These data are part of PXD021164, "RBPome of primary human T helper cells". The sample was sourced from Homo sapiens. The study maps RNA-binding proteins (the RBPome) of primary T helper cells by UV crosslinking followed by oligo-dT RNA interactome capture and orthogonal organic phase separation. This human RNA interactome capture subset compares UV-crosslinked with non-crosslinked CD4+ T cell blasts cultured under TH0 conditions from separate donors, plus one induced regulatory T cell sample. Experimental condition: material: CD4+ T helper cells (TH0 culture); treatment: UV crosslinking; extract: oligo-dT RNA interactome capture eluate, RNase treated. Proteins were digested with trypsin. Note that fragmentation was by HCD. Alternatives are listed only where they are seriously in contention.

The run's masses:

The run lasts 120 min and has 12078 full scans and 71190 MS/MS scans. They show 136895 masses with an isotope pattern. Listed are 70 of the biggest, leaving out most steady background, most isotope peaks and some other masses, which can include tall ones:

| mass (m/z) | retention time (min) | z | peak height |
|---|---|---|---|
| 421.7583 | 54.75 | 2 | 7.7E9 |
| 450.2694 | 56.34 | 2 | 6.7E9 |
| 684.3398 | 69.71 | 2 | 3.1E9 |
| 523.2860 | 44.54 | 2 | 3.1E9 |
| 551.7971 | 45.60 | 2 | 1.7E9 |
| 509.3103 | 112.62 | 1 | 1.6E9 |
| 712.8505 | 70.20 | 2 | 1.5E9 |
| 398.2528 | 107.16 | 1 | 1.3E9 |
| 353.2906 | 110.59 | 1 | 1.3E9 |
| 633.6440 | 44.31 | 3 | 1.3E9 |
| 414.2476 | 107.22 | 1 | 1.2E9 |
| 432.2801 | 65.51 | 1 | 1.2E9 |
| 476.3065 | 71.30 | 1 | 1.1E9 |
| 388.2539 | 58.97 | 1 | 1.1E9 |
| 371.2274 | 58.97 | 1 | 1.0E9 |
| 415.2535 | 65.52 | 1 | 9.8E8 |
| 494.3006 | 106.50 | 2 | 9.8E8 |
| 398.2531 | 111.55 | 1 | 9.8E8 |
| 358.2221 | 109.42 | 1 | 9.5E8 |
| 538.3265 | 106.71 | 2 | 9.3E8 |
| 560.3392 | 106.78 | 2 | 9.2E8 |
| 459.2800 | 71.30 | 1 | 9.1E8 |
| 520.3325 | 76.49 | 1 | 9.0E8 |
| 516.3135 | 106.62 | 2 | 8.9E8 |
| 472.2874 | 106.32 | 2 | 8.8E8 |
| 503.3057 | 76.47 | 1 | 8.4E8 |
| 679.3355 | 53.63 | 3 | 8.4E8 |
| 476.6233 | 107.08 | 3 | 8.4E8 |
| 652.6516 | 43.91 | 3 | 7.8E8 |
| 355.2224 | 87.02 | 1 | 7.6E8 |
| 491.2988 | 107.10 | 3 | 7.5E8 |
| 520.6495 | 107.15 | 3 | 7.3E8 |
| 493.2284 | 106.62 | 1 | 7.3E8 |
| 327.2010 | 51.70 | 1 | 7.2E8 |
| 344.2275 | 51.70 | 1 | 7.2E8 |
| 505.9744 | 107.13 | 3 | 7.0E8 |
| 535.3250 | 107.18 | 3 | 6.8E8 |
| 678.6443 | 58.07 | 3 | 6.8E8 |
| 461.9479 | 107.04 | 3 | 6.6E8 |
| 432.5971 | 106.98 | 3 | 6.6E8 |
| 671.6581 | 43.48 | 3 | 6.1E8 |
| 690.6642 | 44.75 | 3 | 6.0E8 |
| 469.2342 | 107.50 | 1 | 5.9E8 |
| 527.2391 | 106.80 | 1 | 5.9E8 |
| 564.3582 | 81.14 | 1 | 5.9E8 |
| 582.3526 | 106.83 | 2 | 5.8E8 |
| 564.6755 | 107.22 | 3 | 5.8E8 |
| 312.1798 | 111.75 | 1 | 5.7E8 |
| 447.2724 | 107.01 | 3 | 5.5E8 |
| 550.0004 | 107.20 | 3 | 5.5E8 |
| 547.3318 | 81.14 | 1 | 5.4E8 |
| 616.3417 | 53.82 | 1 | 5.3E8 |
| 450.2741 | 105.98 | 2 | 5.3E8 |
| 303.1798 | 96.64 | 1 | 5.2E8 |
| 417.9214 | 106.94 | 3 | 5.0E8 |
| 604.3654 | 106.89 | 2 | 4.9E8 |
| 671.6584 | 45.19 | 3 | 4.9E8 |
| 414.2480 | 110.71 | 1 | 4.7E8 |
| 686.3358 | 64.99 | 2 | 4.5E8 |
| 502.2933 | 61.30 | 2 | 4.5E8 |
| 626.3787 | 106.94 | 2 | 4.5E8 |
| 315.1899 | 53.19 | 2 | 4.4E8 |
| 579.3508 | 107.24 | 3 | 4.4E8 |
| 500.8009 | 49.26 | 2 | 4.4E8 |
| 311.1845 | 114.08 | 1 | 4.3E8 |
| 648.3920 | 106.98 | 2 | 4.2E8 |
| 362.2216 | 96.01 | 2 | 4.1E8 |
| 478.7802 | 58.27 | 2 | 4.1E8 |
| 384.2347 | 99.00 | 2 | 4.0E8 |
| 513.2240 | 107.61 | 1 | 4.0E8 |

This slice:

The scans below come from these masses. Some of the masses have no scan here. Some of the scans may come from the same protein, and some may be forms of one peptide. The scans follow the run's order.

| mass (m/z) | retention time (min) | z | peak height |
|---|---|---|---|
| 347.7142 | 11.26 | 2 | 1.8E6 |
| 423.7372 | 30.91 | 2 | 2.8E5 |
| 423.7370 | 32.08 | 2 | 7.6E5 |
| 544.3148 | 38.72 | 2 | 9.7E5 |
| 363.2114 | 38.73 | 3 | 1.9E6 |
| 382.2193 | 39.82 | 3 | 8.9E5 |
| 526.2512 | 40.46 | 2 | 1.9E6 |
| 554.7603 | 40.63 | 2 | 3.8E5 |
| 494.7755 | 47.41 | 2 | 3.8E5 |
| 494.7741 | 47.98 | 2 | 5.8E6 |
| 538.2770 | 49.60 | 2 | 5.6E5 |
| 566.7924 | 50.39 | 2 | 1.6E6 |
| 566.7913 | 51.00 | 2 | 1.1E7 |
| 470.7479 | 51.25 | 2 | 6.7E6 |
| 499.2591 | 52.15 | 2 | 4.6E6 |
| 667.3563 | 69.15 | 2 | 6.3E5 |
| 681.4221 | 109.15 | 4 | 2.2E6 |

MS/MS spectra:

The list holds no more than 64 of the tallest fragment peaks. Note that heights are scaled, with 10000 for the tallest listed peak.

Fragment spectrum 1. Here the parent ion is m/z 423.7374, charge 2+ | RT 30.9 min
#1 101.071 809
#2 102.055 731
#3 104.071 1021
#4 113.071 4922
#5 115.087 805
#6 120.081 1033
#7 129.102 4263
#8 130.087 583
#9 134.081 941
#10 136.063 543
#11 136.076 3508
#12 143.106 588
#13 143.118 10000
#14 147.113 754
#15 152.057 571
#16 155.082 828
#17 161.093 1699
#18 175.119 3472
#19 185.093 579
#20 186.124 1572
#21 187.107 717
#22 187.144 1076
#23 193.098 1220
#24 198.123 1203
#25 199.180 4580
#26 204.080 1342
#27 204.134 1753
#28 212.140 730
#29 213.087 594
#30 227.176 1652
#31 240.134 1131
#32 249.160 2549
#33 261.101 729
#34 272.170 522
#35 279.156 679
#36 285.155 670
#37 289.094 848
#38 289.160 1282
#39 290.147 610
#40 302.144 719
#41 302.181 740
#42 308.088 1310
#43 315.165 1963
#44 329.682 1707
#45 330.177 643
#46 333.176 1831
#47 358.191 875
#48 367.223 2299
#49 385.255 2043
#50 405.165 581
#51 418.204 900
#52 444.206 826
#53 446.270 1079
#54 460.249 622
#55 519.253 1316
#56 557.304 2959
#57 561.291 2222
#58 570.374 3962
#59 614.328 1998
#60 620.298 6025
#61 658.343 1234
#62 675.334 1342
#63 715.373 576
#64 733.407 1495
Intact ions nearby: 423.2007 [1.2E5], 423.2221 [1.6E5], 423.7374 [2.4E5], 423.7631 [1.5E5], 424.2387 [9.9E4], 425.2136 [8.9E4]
Likeliest peptide: ILTTE[+57.0215]GR
How sure: 35%
Also possible: another sequence or form (65%)
Protein: ATP-dependent RNA helicase A (DHX9, Q08211), if the peptide is right
Identified fragments:
y1 175.12
a2 199.18
b2 227.18
y5-NH3++ 302.14
y6-H2O++ 358.19
y3 418.20
y4 519.25
y5 620.30
y6-H2O 715.37

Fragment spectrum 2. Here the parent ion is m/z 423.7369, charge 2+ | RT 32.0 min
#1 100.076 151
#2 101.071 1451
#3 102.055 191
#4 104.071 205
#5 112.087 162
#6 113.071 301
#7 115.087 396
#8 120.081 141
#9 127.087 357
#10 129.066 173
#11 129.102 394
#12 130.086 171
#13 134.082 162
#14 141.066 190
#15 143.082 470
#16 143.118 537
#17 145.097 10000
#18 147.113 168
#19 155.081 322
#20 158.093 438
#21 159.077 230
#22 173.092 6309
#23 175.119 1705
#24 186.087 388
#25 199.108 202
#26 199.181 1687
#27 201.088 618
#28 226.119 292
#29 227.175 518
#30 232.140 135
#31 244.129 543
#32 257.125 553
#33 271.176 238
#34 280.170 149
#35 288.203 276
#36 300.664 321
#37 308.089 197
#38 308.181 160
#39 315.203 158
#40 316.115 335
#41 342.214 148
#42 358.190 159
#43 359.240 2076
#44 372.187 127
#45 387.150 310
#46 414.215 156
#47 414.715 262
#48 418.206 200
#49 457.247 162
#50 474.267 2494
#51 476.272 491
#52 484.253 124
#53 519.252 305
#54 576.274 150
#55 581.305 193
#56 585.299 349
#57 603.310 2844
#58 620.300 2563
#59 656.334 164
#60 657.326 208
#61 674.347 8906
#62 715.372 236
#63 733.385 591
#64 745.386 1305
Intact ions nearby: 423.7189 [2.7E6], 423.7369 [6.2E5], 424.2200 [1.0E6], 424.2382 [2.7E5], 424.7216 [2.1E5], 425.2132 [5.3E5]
Likeliest peptide: ILTTE[+57.0215]GR
How sure: 90%
Also possible: none
Protein: ATP-dependent RNA helicase A (DHX9, Q08211)
Identified fragments:
immonium R-NH3 112.09
y1-NH3 158.09
y1 175.12
a2 199.18
b2 227.18
y2 232.14
y6-H2O++ 358.19
y3 418.21
y4 519.25
y5 620.30
y6-H2O 715.37
y6 733.39

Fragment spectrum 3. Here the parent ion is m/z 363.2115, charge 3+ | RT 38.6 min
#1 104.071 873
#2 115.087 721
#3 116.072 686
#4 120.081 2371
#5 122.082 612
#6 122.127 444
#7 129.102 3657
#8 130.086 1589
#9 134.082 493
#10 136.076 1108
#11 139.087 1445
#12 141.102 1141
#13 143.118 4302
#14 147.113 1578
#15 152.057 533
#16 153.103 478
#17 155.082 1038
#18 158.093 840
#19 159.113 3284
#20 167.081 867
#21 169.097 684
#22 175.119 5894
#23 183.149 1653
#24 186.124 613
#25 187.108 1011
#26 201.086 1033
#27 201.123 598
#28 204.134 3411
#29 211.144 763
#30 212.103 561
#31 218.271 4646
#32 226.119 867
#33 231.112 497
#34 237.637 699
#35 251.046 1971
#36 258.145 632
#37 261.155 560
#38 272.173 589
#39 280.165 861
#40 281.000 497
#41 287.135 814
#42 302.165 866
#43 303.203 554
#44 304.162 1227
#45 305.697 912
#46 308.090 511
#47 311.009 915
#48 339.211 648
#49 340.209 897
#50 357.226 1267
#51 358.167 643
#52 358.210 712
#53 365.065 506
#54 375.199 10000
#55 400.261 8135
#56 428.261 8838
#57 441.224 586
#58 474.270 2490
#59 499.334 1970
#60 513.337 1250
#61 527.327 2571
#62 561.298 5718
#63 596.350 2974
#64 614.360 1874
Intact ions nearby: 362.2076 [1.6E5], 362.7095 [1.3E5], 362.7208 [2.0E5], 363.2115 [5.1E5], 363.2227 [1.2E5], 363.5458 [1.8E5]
Likeliest peptide: RISAVSVAER
How sure: 99%
Also possible: none
Protein: ATP-dependent RNA helicase A (DHX9, Q08211)
Identified fragments:
y1-NH3 158.09
VS-CO internal 159.11
VS-H2O internal 169.10
y1 175.12
VS internal 187.11
AE internal 201.09
IS internal 201.12
y4++ 237.64
SAV internal 258.15
y2-NH3 287.14
y2 304.16
b3-H2O 339.21
b3 357.23
y3 375.20
b4 428.26
y4 474.27
a5 499.33
b5 527.33
y5 561.30
b6-H2O 596.35
b6 614.36

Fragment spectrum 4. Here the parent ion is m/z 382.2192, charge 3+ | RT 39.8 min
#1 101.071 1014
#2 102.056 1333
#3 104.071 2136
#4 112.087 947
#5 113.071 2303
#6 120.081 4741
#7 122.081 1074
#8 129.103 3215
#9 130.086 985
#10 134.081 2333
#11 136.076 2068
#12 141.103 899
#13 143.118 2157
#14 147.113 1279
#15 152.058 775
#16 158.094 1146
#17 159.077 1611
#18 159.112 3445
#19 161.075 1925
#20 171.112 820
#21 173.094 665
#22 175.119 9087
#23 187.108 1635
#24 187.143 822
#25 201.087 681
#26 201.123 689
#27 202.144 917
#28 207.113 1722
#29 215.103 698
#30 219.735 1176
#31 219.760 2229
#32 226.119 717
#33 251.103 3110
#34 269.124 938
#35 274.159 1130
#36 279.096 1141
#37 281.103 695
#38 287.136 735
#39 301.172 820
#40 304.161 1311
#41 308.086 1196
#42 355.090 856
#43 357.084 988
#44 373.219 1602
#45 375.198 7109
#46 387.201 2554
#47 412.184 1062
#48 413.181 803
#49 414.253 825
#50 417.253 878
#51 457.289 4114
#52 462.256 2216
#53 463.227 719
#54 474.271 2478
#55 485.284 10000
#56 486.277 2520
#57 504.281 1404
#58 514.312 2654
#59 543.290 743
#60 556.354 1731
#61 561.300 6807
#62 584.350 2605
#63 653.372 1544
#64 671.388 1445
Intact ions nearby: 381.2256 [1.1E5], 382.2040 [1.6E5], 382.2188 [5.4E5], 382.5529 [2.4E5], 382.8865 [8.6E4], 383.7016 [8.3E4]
Against scan 3, the neutral mass is about 57.02 Da heavier. Recurring here: that scan's y1, y2, y3, y4 and y5. Moved by the same mass: that scan's b3 to 414.25, b4 to 485.28, b5 to 584.35, b6 to 671.39.
Likeliest peptide: [+57.0215]-RISAVSVAER
How sure: 65%
Also possible: another sequence or form (35%)
Protein: ATP-dependent RNA helicase A (DHX9, Q08211), if the peptide is right
Identified fragments:
immonium E 102.06
immonium R-NH3 112.09
y1-NH3 158.09
y1 175.12
y2-NH3 287.14
y2 304.16
y3 375.20
b3 414.25
a4 457.29
y4 474.27
b4 485.28
y5-H2O 543.29
a5 556.35
y5 561.30
b5 584.35
b6-H2O 653.37
b6 671.39

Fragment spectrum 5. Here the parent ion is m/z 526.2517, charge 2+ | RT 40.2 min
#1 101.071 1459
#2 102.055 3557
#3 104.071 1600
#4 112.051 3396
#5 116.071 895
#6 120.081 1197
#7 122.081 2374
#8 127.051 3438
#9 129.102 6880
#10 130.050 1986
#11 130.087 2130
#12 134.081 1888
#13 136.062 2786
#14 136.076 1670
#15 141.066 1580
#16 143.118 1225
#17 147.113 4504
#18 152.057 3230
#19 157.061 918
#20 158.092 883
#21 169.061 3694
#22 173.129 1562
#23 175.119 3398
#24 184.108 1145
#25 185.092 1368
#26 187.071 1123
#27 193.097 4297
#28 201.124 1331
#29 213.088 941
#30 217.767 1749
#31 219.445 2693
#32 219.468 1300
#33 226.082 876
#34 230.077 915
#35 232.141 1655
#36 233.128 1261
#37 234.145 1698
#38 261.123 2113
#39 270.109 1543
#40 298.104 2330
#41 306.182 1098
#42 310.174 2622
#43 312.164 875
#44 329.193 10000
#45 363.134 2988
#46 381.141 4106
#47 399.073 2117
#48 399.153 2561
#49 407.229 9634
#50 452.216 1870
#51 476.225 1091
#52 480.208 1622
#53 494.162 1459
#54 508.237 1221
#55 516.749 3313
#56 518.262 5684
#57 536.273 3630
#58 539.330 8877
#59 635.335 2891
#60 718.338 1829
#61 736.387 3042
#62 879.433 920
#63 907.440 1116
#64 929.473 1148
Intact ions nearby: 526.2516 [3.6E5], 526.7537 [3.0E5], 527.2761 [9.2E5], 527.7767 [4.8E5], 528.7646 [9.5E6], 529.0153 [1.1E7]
Likeliest peptide: EGETVEPYK
How sure: 99%
Also possible: none
Protein: ATP-dependent RNA helicase A (DHX9, Q08211)
Identified fragments:
a1 102.06
y1-H2O 129.10
y1-NH3 130.09
immonium Y 136.08
y1 147.11
b2-H2O 169.06
b2 187.07
b3-H2O 298.10
y2 310.17
b4-H2O 399.15
y3 407.23
y4-H2O 518.26
y4 536.27
y5 635.34
y6 736.39

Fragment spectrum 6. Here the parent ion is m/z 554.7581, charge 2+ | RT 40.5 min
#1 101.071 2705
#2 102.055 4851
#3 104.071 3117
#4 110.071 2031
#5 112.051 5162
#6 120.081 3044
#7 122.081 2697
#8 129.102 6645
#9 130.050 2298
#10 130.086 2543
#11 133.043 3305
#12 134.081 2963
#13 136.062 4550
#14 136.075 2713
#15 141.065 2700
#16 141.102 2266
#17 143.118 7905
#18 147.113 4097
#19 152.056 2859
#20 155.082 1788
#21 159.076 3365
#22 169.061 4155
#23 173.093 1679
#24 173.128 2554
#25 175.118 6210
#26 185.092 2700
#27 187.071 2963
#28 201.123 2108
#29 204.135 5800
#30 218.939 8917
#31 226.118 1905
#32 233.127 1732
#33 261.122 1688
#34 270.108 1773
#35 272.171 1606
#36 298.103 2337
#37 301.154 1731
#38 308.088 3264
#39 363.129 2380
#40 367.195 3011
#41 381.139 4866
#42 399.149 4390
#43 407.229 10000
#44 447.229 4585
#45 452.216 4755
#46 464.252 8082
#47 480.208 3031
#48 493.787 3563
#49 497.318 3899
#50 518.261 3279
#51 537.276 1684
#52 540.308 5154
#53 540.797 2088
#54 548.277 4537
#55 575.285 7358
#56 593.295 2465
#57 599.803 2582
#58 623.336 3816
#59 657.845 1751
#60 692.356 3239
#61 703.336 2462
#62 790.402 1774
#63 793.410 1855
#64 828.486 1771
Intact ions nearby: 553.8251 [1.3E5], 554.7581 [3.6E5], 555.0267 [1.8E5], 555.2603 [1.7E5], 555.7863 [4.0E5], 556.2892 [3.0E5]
Likeliest peptide: EGETVE[+57.0215]PYK
How sure: 35%
Also possible: another sequence or form (65%)
Protein: ATP-dependent RNA helicase A (DHX9, Q08211), if the peptide is right
Identified fragments:
a1 102.06
y1-H2O 129.10
y1-NH3 130.09
immonium Y 136.08
y1 147.11
a2 159.08
b2-H2O 169.06
b2 187.07
b3-H2O 298.10
b4-H2O 399.15
y3 407.23
y4-H2O 575.29
y4 593.30
y5 692.36
y6 793.41

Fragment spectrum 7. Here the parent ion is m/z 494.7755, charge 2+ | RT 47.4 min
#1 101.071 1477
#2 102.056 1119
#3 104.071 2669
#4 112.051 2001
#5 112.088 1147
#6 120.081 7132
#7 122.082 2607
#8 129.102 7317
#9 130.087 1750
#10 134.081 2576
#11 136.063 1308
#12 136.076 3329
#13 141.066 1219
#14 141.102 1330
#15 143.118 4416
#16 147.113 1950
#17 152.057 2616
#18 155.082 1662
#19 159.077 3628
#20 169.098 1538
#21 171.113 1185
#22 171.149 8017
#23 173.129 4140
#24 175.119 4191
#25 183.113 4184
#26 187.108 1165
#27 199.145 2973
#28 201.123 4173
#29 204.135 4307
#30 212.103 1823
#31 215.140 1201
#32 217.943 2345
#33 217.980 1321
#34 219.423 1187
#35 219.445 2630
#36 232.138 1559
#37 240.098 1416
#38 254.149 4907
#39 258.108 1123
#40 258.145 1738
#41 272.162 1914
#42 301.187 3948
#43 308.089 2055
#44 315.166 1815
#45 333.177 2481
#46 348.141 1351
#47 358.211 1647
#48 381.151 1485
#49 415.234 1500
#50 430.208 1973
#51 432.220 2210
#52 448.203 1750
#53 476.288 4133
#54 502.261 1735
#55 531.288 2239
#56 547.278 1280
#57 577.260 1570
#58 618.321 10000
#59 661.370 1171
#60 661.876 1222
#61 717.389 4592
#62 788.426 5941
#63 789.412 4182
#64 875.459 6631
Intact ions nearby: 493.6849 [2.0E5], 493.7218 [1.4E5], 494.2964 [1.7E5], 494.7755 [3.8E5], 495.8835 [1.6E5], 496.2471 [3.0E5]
Likeliest peptide: ISAVSVAE[+57.0215]R
How sure: 75%
Also possible: another sequence or form (25%)
Protein: ATP-dependent RNA helicase A (DHX9, Q08211), if the peptide is right
Identified fragments:
immonium R-NH3 112.09
a2 173.13
y1 175.12
b2-H2O 183.11
b2 201.12
b3-H2O 254.15
SAV internal 258.15
b3 272.16
y3 432.22
y4 531.29
y5 618.32
y6 717.39
y7 788.43
y8 875.46

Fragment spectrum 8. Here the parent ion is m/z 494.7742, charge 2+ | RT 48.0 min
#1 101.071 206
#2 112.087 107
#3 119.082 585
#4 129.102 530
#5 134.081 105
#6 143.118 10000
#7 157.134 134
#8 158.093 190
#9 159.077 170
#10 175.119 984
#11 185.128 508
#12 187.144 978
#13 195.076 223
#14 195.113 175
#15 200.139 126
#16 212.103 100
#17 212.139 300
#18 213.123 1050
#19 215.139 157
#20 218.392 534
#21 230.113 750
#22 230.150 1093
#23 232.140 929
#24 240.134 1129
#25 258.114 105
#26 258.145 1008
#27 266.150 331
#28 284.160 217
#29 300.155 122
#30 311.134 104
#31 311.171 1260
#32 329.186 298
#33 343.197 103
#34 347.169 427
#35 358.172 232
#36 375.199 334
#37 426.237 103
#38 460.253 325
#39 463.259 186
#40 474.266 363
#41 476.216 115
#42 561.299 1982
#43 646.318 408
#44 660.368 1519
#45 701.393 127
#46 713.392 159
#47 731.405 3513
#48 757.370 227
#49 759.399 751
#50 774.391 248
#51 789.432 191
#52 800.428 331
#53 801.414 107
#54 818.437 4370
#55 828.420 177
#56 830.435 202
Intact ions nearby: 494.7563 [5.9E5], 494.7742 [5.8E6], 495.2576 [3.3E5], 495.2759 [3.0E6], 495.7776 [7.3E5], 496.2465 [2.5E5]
Compared with scan 3, the neutral mass is about 99.08 Da lighter. Recurring here: that scan's y1, y3, y4 and y5. Shifted by that mass: scan 3's b3 to 258.15 (b2 here), b4 to 329.19 (b3 here).
Likeliest peptide: [+57.0215]-ISAVSVAER
How sure: 75%
Also possible: another sequence or form (25%)
Protein: ATP-dependent RNA helicase A (DHX9, Q08211), if the peptide is right
Identified fragments:
immonium R-NH3 112.09
a1 143.12
y1-NH3 158.09
SA internal 159.08
y1 175.12
a2 230.15
b2-H2O 240.13
b2 258.15
VAE internal 300.16
b3-H2O 311.17
b3 329.19
y3-NH3 358.17
y3 375.20
y4 474.27
y5 561.30
y6 660.37
y7-H2O 713.39
y7 731.41
y8-H2O 800.43
y8-NH3 801.41
y8 818.44

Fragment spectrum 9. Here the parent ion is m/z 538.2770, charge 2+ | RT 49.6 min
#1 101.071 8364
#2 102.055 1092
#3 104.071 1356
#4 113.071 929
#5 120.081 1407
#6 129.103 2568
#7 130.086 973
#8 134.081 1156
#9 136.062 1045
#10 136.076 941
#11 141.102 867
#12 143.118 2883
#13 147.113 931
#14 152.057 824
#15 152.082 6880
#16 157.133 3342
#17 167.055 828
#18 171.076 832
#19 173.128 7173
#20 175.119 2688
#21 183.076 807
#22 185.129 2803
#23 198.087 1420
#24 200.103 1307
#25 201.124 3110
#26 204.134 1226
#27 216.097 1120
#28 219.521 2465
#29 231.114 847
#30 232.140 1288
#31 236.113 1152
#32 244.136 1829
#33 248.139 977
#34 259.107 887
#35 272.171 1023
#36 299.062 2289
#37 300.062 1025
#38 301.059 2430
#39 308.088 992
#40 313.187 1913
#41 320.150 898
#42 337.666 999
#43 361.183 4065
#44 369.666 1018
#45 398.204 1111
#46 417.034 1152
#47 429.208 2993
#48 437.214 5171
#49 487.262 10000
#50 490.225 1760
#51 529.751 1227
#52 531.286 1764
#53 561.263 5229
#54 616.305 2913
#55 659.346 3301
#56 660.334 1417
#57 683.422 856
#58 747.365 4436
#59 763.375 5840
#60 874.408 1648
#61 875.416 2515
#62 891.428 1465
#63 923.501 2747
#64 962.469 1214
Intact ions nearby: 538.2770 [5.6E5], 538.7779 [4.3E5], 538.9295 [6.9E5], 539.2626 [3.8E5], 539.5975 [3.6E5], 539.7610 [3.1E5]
Likeliest peptide: LAQFEPSQR
How sure: 90%
Also possible: none
Protein: ATP-dependent RNA helicase A (DHX9, Q08211)
Identified fragments:
immonium Q 101.07
immonium E 102.06
immonium F 120.08
a2 157.13
y1 175.12
b2 185.13
y4++ 244.14
b3 313.19
y7-H2O++ 437.21
y4 487.26
y5 616.31
y6 763.38
y7-NH3 874.41
y7 891.43
y8 962.47

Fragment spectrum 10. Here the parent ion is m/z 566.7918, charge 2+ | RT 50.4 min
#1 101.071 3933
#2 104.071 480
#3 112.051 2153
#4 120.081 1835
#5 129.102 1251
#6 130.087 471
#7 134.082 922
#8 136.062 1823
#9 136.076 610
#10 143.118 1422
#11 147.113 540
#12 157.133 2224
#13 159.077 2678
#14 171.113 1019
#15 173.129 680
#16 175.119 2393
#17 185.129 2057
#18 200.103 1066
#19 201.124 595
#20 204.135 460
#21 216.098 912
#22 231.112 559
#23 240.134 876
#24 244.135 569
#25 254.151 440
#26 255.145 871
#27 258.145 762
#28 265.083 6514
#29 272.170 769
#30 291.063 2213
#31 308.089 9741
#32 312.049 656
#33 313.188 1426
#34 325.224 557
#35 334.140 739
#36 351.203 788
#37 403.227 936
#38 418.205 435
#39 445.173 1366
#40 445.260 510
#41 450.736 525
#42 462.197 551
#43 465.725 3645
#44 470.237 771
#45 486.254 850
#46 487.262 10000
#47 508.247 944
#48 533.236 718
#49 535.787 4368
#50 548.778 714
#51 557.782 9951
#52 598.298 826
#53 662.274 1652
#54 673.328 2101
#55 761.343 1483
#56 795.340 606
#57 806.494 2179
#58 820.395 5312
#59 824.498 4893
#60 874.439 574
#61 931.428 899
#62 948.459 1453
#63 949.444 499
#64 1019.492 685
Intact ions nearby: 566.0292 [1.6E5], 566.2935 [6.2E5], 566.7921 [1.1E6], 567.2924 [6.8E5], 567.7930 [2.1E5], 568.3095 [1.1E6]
Compared with scan 9, this peptide measures about 57.03 Da heavier. Shared peaks include scan 9's b2, b3, y1, y4 and y4++. Moved by the same mass: scan 9's y5 to 673.33, y6 to 820.40, y7 to 948.46, y8 to 1019.49.
Likeliest peptide: LAQFE[+57.0215]PSQR
How sure: 90%
Also possible: none
Protein: ATP-dependent RNA helicase A (DHX9, Q08211)
Identified fragments:
immonium Q 101.07
immonium F 120.08
a2 157.13
y1 175.12
b2 185.13
y4++ 244.14
b3 313.19
QFE[+57.0215] internal 462.20
y7-H2O++ 465.73
y4-NH3 470.24
y4 487.26
AQFE[+57.0215] internal 533.24
precursor-H2O++ 557.78
y5 673.33
y6 820.40
y7-NH3 931.43
y7 948.46
y8 1019.49

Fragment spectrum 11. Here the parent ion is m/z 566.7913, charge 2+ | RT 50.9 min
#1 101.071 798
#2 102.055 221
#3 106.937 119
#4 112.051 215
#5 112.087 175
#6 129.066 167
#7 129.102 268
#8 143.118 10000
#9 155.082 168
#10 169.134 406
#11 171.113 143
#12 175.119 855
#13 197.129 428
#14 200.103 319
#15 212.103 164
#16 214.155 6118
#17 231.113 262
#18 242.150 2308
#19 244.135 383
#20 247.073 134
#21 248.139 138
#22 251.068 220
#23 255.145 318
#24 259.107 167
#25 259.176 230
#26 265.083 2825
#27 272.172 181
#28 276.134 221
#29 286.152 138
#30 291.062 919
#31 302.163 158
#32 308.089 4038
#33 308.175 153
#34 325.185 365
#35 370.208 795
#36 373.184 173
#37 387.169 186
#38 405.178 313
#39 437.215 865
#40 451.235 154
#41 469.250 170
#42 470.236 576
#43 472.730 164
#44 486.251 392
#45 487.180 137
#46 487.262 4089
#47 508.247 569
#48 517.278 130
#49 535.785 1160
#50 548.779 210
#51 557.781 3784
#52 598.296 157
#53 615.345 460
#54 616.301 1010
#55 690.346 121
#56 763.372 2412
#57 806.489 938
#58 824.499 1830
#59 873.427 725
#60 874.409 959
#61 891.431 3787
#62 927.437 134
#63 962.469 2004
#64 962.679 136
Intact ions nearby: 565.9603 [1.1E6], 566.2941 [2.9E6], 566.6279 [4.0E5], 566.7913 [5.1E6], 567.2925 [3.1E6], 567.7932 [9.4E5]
Same precursor as scan 10. A modification may sit on another residue here, which would move the fragments between the two sites. Shared peaks include that scan's y1, y4 and y4++.
Likeliest peptide: [+57.0215]-LAQFEPSQR
How sure: 90%
Also possible: none
Protein: ATP-dependent RNA helicase A (DHX9, Q08211)
Identified fragments:
immonium Q 101.07
immonium E 102.06
immonium R-NH3 112.09
a1 143.12
b1 171.11
y1 175.12
AQ internal 200.10
a2 214.16
b2 242.15
y4++ 244.14
QF-CO internal 248.14
QF internal 276.13
y2-NH3 286.15
b3 370.21
y3-NH3 373.18
QFE-H2O internal 387.17
QFE internal 405.18
y7-H2O++ 437.22
y4-H2O 469.25
y4-NH3 470.24
y8-H2O++ 472.73
y4 487.26
b4 517.28
precursor-H2O++ 557.78
y5-H2O 598.30
y5 616.30
y6 763.37
y7-H2O 873.43
y7-NH3 874.41
y7 891.43
y8 962.47

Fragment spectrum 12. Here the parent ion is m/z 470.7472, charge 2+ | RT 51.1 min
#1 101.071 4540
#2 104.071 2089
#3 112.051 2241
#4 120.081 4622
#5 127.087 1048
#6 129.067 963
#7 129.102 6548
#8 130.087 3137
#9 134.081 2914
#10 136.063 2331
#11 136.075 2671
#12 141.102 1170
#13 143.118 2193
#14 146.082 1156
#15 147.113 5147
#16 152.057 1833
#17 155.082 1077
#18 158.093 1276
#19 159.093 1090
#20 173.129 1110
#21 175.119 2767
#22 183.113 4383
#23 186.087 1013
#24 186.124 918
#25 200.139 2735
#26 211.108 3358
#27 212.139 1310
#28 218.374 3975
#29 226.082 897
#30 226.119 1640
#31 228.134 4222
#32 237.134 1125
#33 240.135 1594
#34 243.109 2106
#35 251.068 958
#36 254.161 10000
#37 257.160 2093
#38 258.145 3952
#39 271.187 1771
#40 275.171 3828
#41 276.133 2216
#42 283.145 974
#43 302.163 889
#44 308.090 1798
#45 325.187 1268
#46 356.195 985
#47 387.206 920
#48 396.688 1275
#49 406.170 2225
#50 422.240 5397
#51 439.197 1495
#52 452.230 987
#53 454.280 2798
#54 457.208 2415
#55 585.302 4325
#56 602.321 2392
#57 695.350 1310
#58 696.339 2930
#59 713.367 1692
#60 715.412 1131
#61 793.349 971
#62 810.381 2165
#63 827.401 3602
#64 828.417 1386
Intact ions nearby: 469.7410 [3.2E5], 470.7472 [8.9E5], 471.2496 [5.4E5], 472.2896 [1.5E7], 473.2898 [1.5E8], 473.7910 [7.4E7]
Likeliest peptide: LNQYFQK
How sure: 99%
Also possible: none
Protein: ATP-dependent RNA helicase A (DHX9, Q08211)
Identified fragments:
immonium Q 101.07
immonium F 120.08
y1-H2O 129.10
y1-NH3 130.09
immonium Y 136.08
y1 147.11
a2 200.14
b2-NH3 211.11
b2 228.13
y2-H2O 257.16
y2-NH3 258.15
y2 275.17
b3 356.20
NQY internal 406.17
y3 422.24
QYF internal 439.20
y4 585.30
y5-NH3 696.34
y5 713.37
y6-NH3 810.38
y6 827.40

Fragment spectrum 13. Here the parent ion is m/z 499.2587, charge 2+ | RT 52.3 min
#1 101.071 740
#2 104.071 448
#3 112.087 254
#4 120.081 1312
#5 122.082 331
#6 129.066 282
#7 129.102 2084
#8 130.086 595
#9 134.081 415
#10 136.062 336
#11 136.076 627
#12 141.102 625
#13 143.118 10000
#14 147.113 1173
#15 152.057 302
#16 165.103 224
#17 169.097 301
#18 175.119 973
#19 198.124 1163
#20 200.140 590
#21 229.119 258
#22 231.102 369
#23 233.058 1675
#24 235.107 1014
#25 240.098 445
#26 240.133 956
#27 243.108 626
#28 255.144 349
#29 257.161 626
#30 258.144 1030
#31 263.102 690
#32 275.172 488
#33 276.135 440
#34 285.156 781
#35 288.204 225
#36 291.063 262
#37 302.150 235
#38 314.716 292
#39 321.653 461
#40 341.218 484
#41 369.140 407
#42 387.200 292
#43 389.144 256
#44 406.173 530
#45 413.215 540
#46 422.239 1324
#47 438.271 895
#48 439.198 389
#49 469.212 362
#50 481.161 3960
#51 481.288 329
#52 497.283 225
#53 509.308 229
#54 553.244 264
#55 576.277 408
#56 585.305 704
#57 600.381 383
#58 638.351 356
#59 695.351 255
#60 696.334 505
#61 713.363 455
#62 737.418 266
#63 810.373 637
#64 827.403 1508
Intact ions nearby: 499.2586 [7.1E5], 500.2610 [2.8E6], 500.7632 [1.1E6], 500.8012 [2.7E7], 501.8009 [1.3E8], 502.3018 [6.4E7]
Relative to scan 12, the neutral mass is about 57.02 Da heavier. The peaks in common include that scan's y1, y2, y3, y4, y5 and y6. Moved by the same mass: that scan's b2 to 285.16, b3 to 413.22.
Likeliest peptide: [+57.0215]-LNQYFQK
How sure: 90%
Also possible: none
Protein: ATP-dependent RNA helicase A (DHX9, Q08211)
Identified fragments:
immonium Q 101.07
immonium F 120.08
y1-H2O 129.10
y1-NH3 130.09
immonium Y 136.08
a1 143.12
y1 147.11
NQ internal 243.11
a2 257.16
y2-NH3 258.14
y2 275.17
FQ internal 276.14
b2 285.16
NQY internal 406.17
b3 413.22
y3 422.24
QYF internal 439.20
NQYF internal 553.24
b4 576.28
y4 585.31
y5-NH3 696.33
y5 713.36
y6-NH3 810.37
y6 827.40

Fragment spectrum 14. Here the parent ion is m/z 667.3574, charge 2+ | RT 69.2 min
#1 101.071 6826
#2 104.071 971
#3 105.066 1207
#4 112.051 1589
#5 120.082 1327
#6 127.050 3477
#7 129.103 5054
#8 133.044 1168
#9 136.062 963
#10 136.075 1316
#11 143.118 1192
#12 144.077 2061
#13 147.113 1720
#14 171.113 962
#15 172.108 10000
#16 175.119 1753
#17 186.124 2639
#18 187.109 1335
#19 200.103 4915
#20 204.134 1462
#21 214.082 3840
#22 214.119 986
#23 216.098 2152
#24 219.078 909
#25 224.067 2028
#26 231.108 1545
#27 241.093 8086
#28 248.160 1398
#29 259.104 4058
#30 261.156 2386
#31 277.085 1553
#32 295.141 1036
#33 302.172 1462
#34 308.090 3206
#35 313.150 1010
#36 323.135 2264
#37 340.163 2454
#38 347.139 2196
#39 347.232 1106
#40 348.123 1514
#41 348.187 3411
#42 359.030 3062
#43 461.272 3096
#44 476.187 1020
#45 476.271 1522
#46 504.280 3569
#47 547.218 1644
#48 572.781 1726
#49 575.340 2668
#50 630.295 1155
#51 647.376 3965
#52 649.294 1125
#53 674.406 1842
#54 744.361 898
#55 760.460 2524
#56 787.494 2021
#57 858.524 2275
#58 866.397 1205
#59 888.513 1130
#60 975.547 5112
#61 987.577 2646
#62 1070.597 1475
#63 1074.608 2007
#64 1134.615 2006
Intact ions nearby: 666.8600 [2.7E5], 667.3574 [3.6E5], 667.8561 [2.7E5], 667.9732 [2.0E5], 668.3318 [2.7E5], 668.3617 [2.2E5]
Likeliest peptide: [+57.0215]-AAM[+15.9949]EALVVEVTK
How sure: 70%
Also possible: another sequence or form (30%)
Protein: ATP-dependent RNA helicase A (DHX9, Q08211), if the peptide is right
Identified fragments:
a1 101.07
y1-H2O 129.10
y1 147.11
a2 172.11
b2 200.10
y2 248.16
b3 347.14
y3 347.23
AM[+15.9949]E internal 348.12
b4 476.19
y4 476.27
b5 547.22
y5 575.34
y6 674.41
y7 787.49
y8 858.52
y9 987.58
y10 1134.62

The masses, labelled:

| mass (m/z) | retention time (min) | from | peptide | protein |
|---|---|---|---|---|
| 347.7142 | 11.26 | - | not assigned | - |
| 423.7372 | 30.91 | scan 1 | ILTTE[+57.0215]GR (only a guess) | DHX9, if the peptide is right |
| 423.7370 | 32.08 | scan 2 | ILTTE[+57.0215]GR | DHX9 |
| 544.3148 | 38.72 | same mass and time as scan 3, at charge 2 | RISAVSVAER | DHX9 |
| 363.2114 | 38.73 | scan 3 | RISAVSVAER | DHX9 |
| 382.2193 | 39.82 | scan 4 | [+57.0215]-RISAVSVAER (uncertain) | DHX9, if the peptide is right |
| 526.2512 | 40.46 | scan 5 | EGETVEPYK | DHX9 |
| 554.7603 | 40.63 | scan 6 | EGETVE[+57.0215]PYK (only a guess) | DHX9, if the peptide is right |
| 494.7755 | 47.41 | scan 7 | ISAVSVAE[+57.0215]R (uncertain) | DHX9, if the peptide is right |
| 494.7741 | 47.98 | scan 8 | [+57.0215]-ISAVSVAER (uncertain) | DHX9, if the peptide is right |
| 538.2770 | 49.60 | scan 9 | LAQFEPSQR | DHX9 |
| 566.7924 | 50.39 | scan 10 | LAQFE[+57.0215]PSQR | DHX9 |
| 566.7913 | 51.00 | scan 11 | [+57.0215]-LAQFEPSQR | DHX9 |
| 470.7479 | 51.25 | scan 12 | LNQYFQK | DHX9 |
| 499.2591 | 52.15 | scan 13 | [+57.0215]-LNQYFQK | DHX9 |
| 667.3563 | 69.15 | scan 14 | [+57.0215]-AAM[+15.9949]EALVVEVTK (uncertain) | DHX9, if the peptide is right |
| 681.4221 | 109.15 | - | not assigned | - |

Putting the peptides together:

- Scans 2, 3, 5, 9, 10, 11, 12 and 13: 5 peptides of ATP-dependent RNA helicase A (DHX9, Q08211). These scans cover residues 185-191, 267-275, 315-323, 447-456 and 1012-1018 of its 1270 residues. Scans 1, 4, 6, 7, 8 and 14 may belong here too.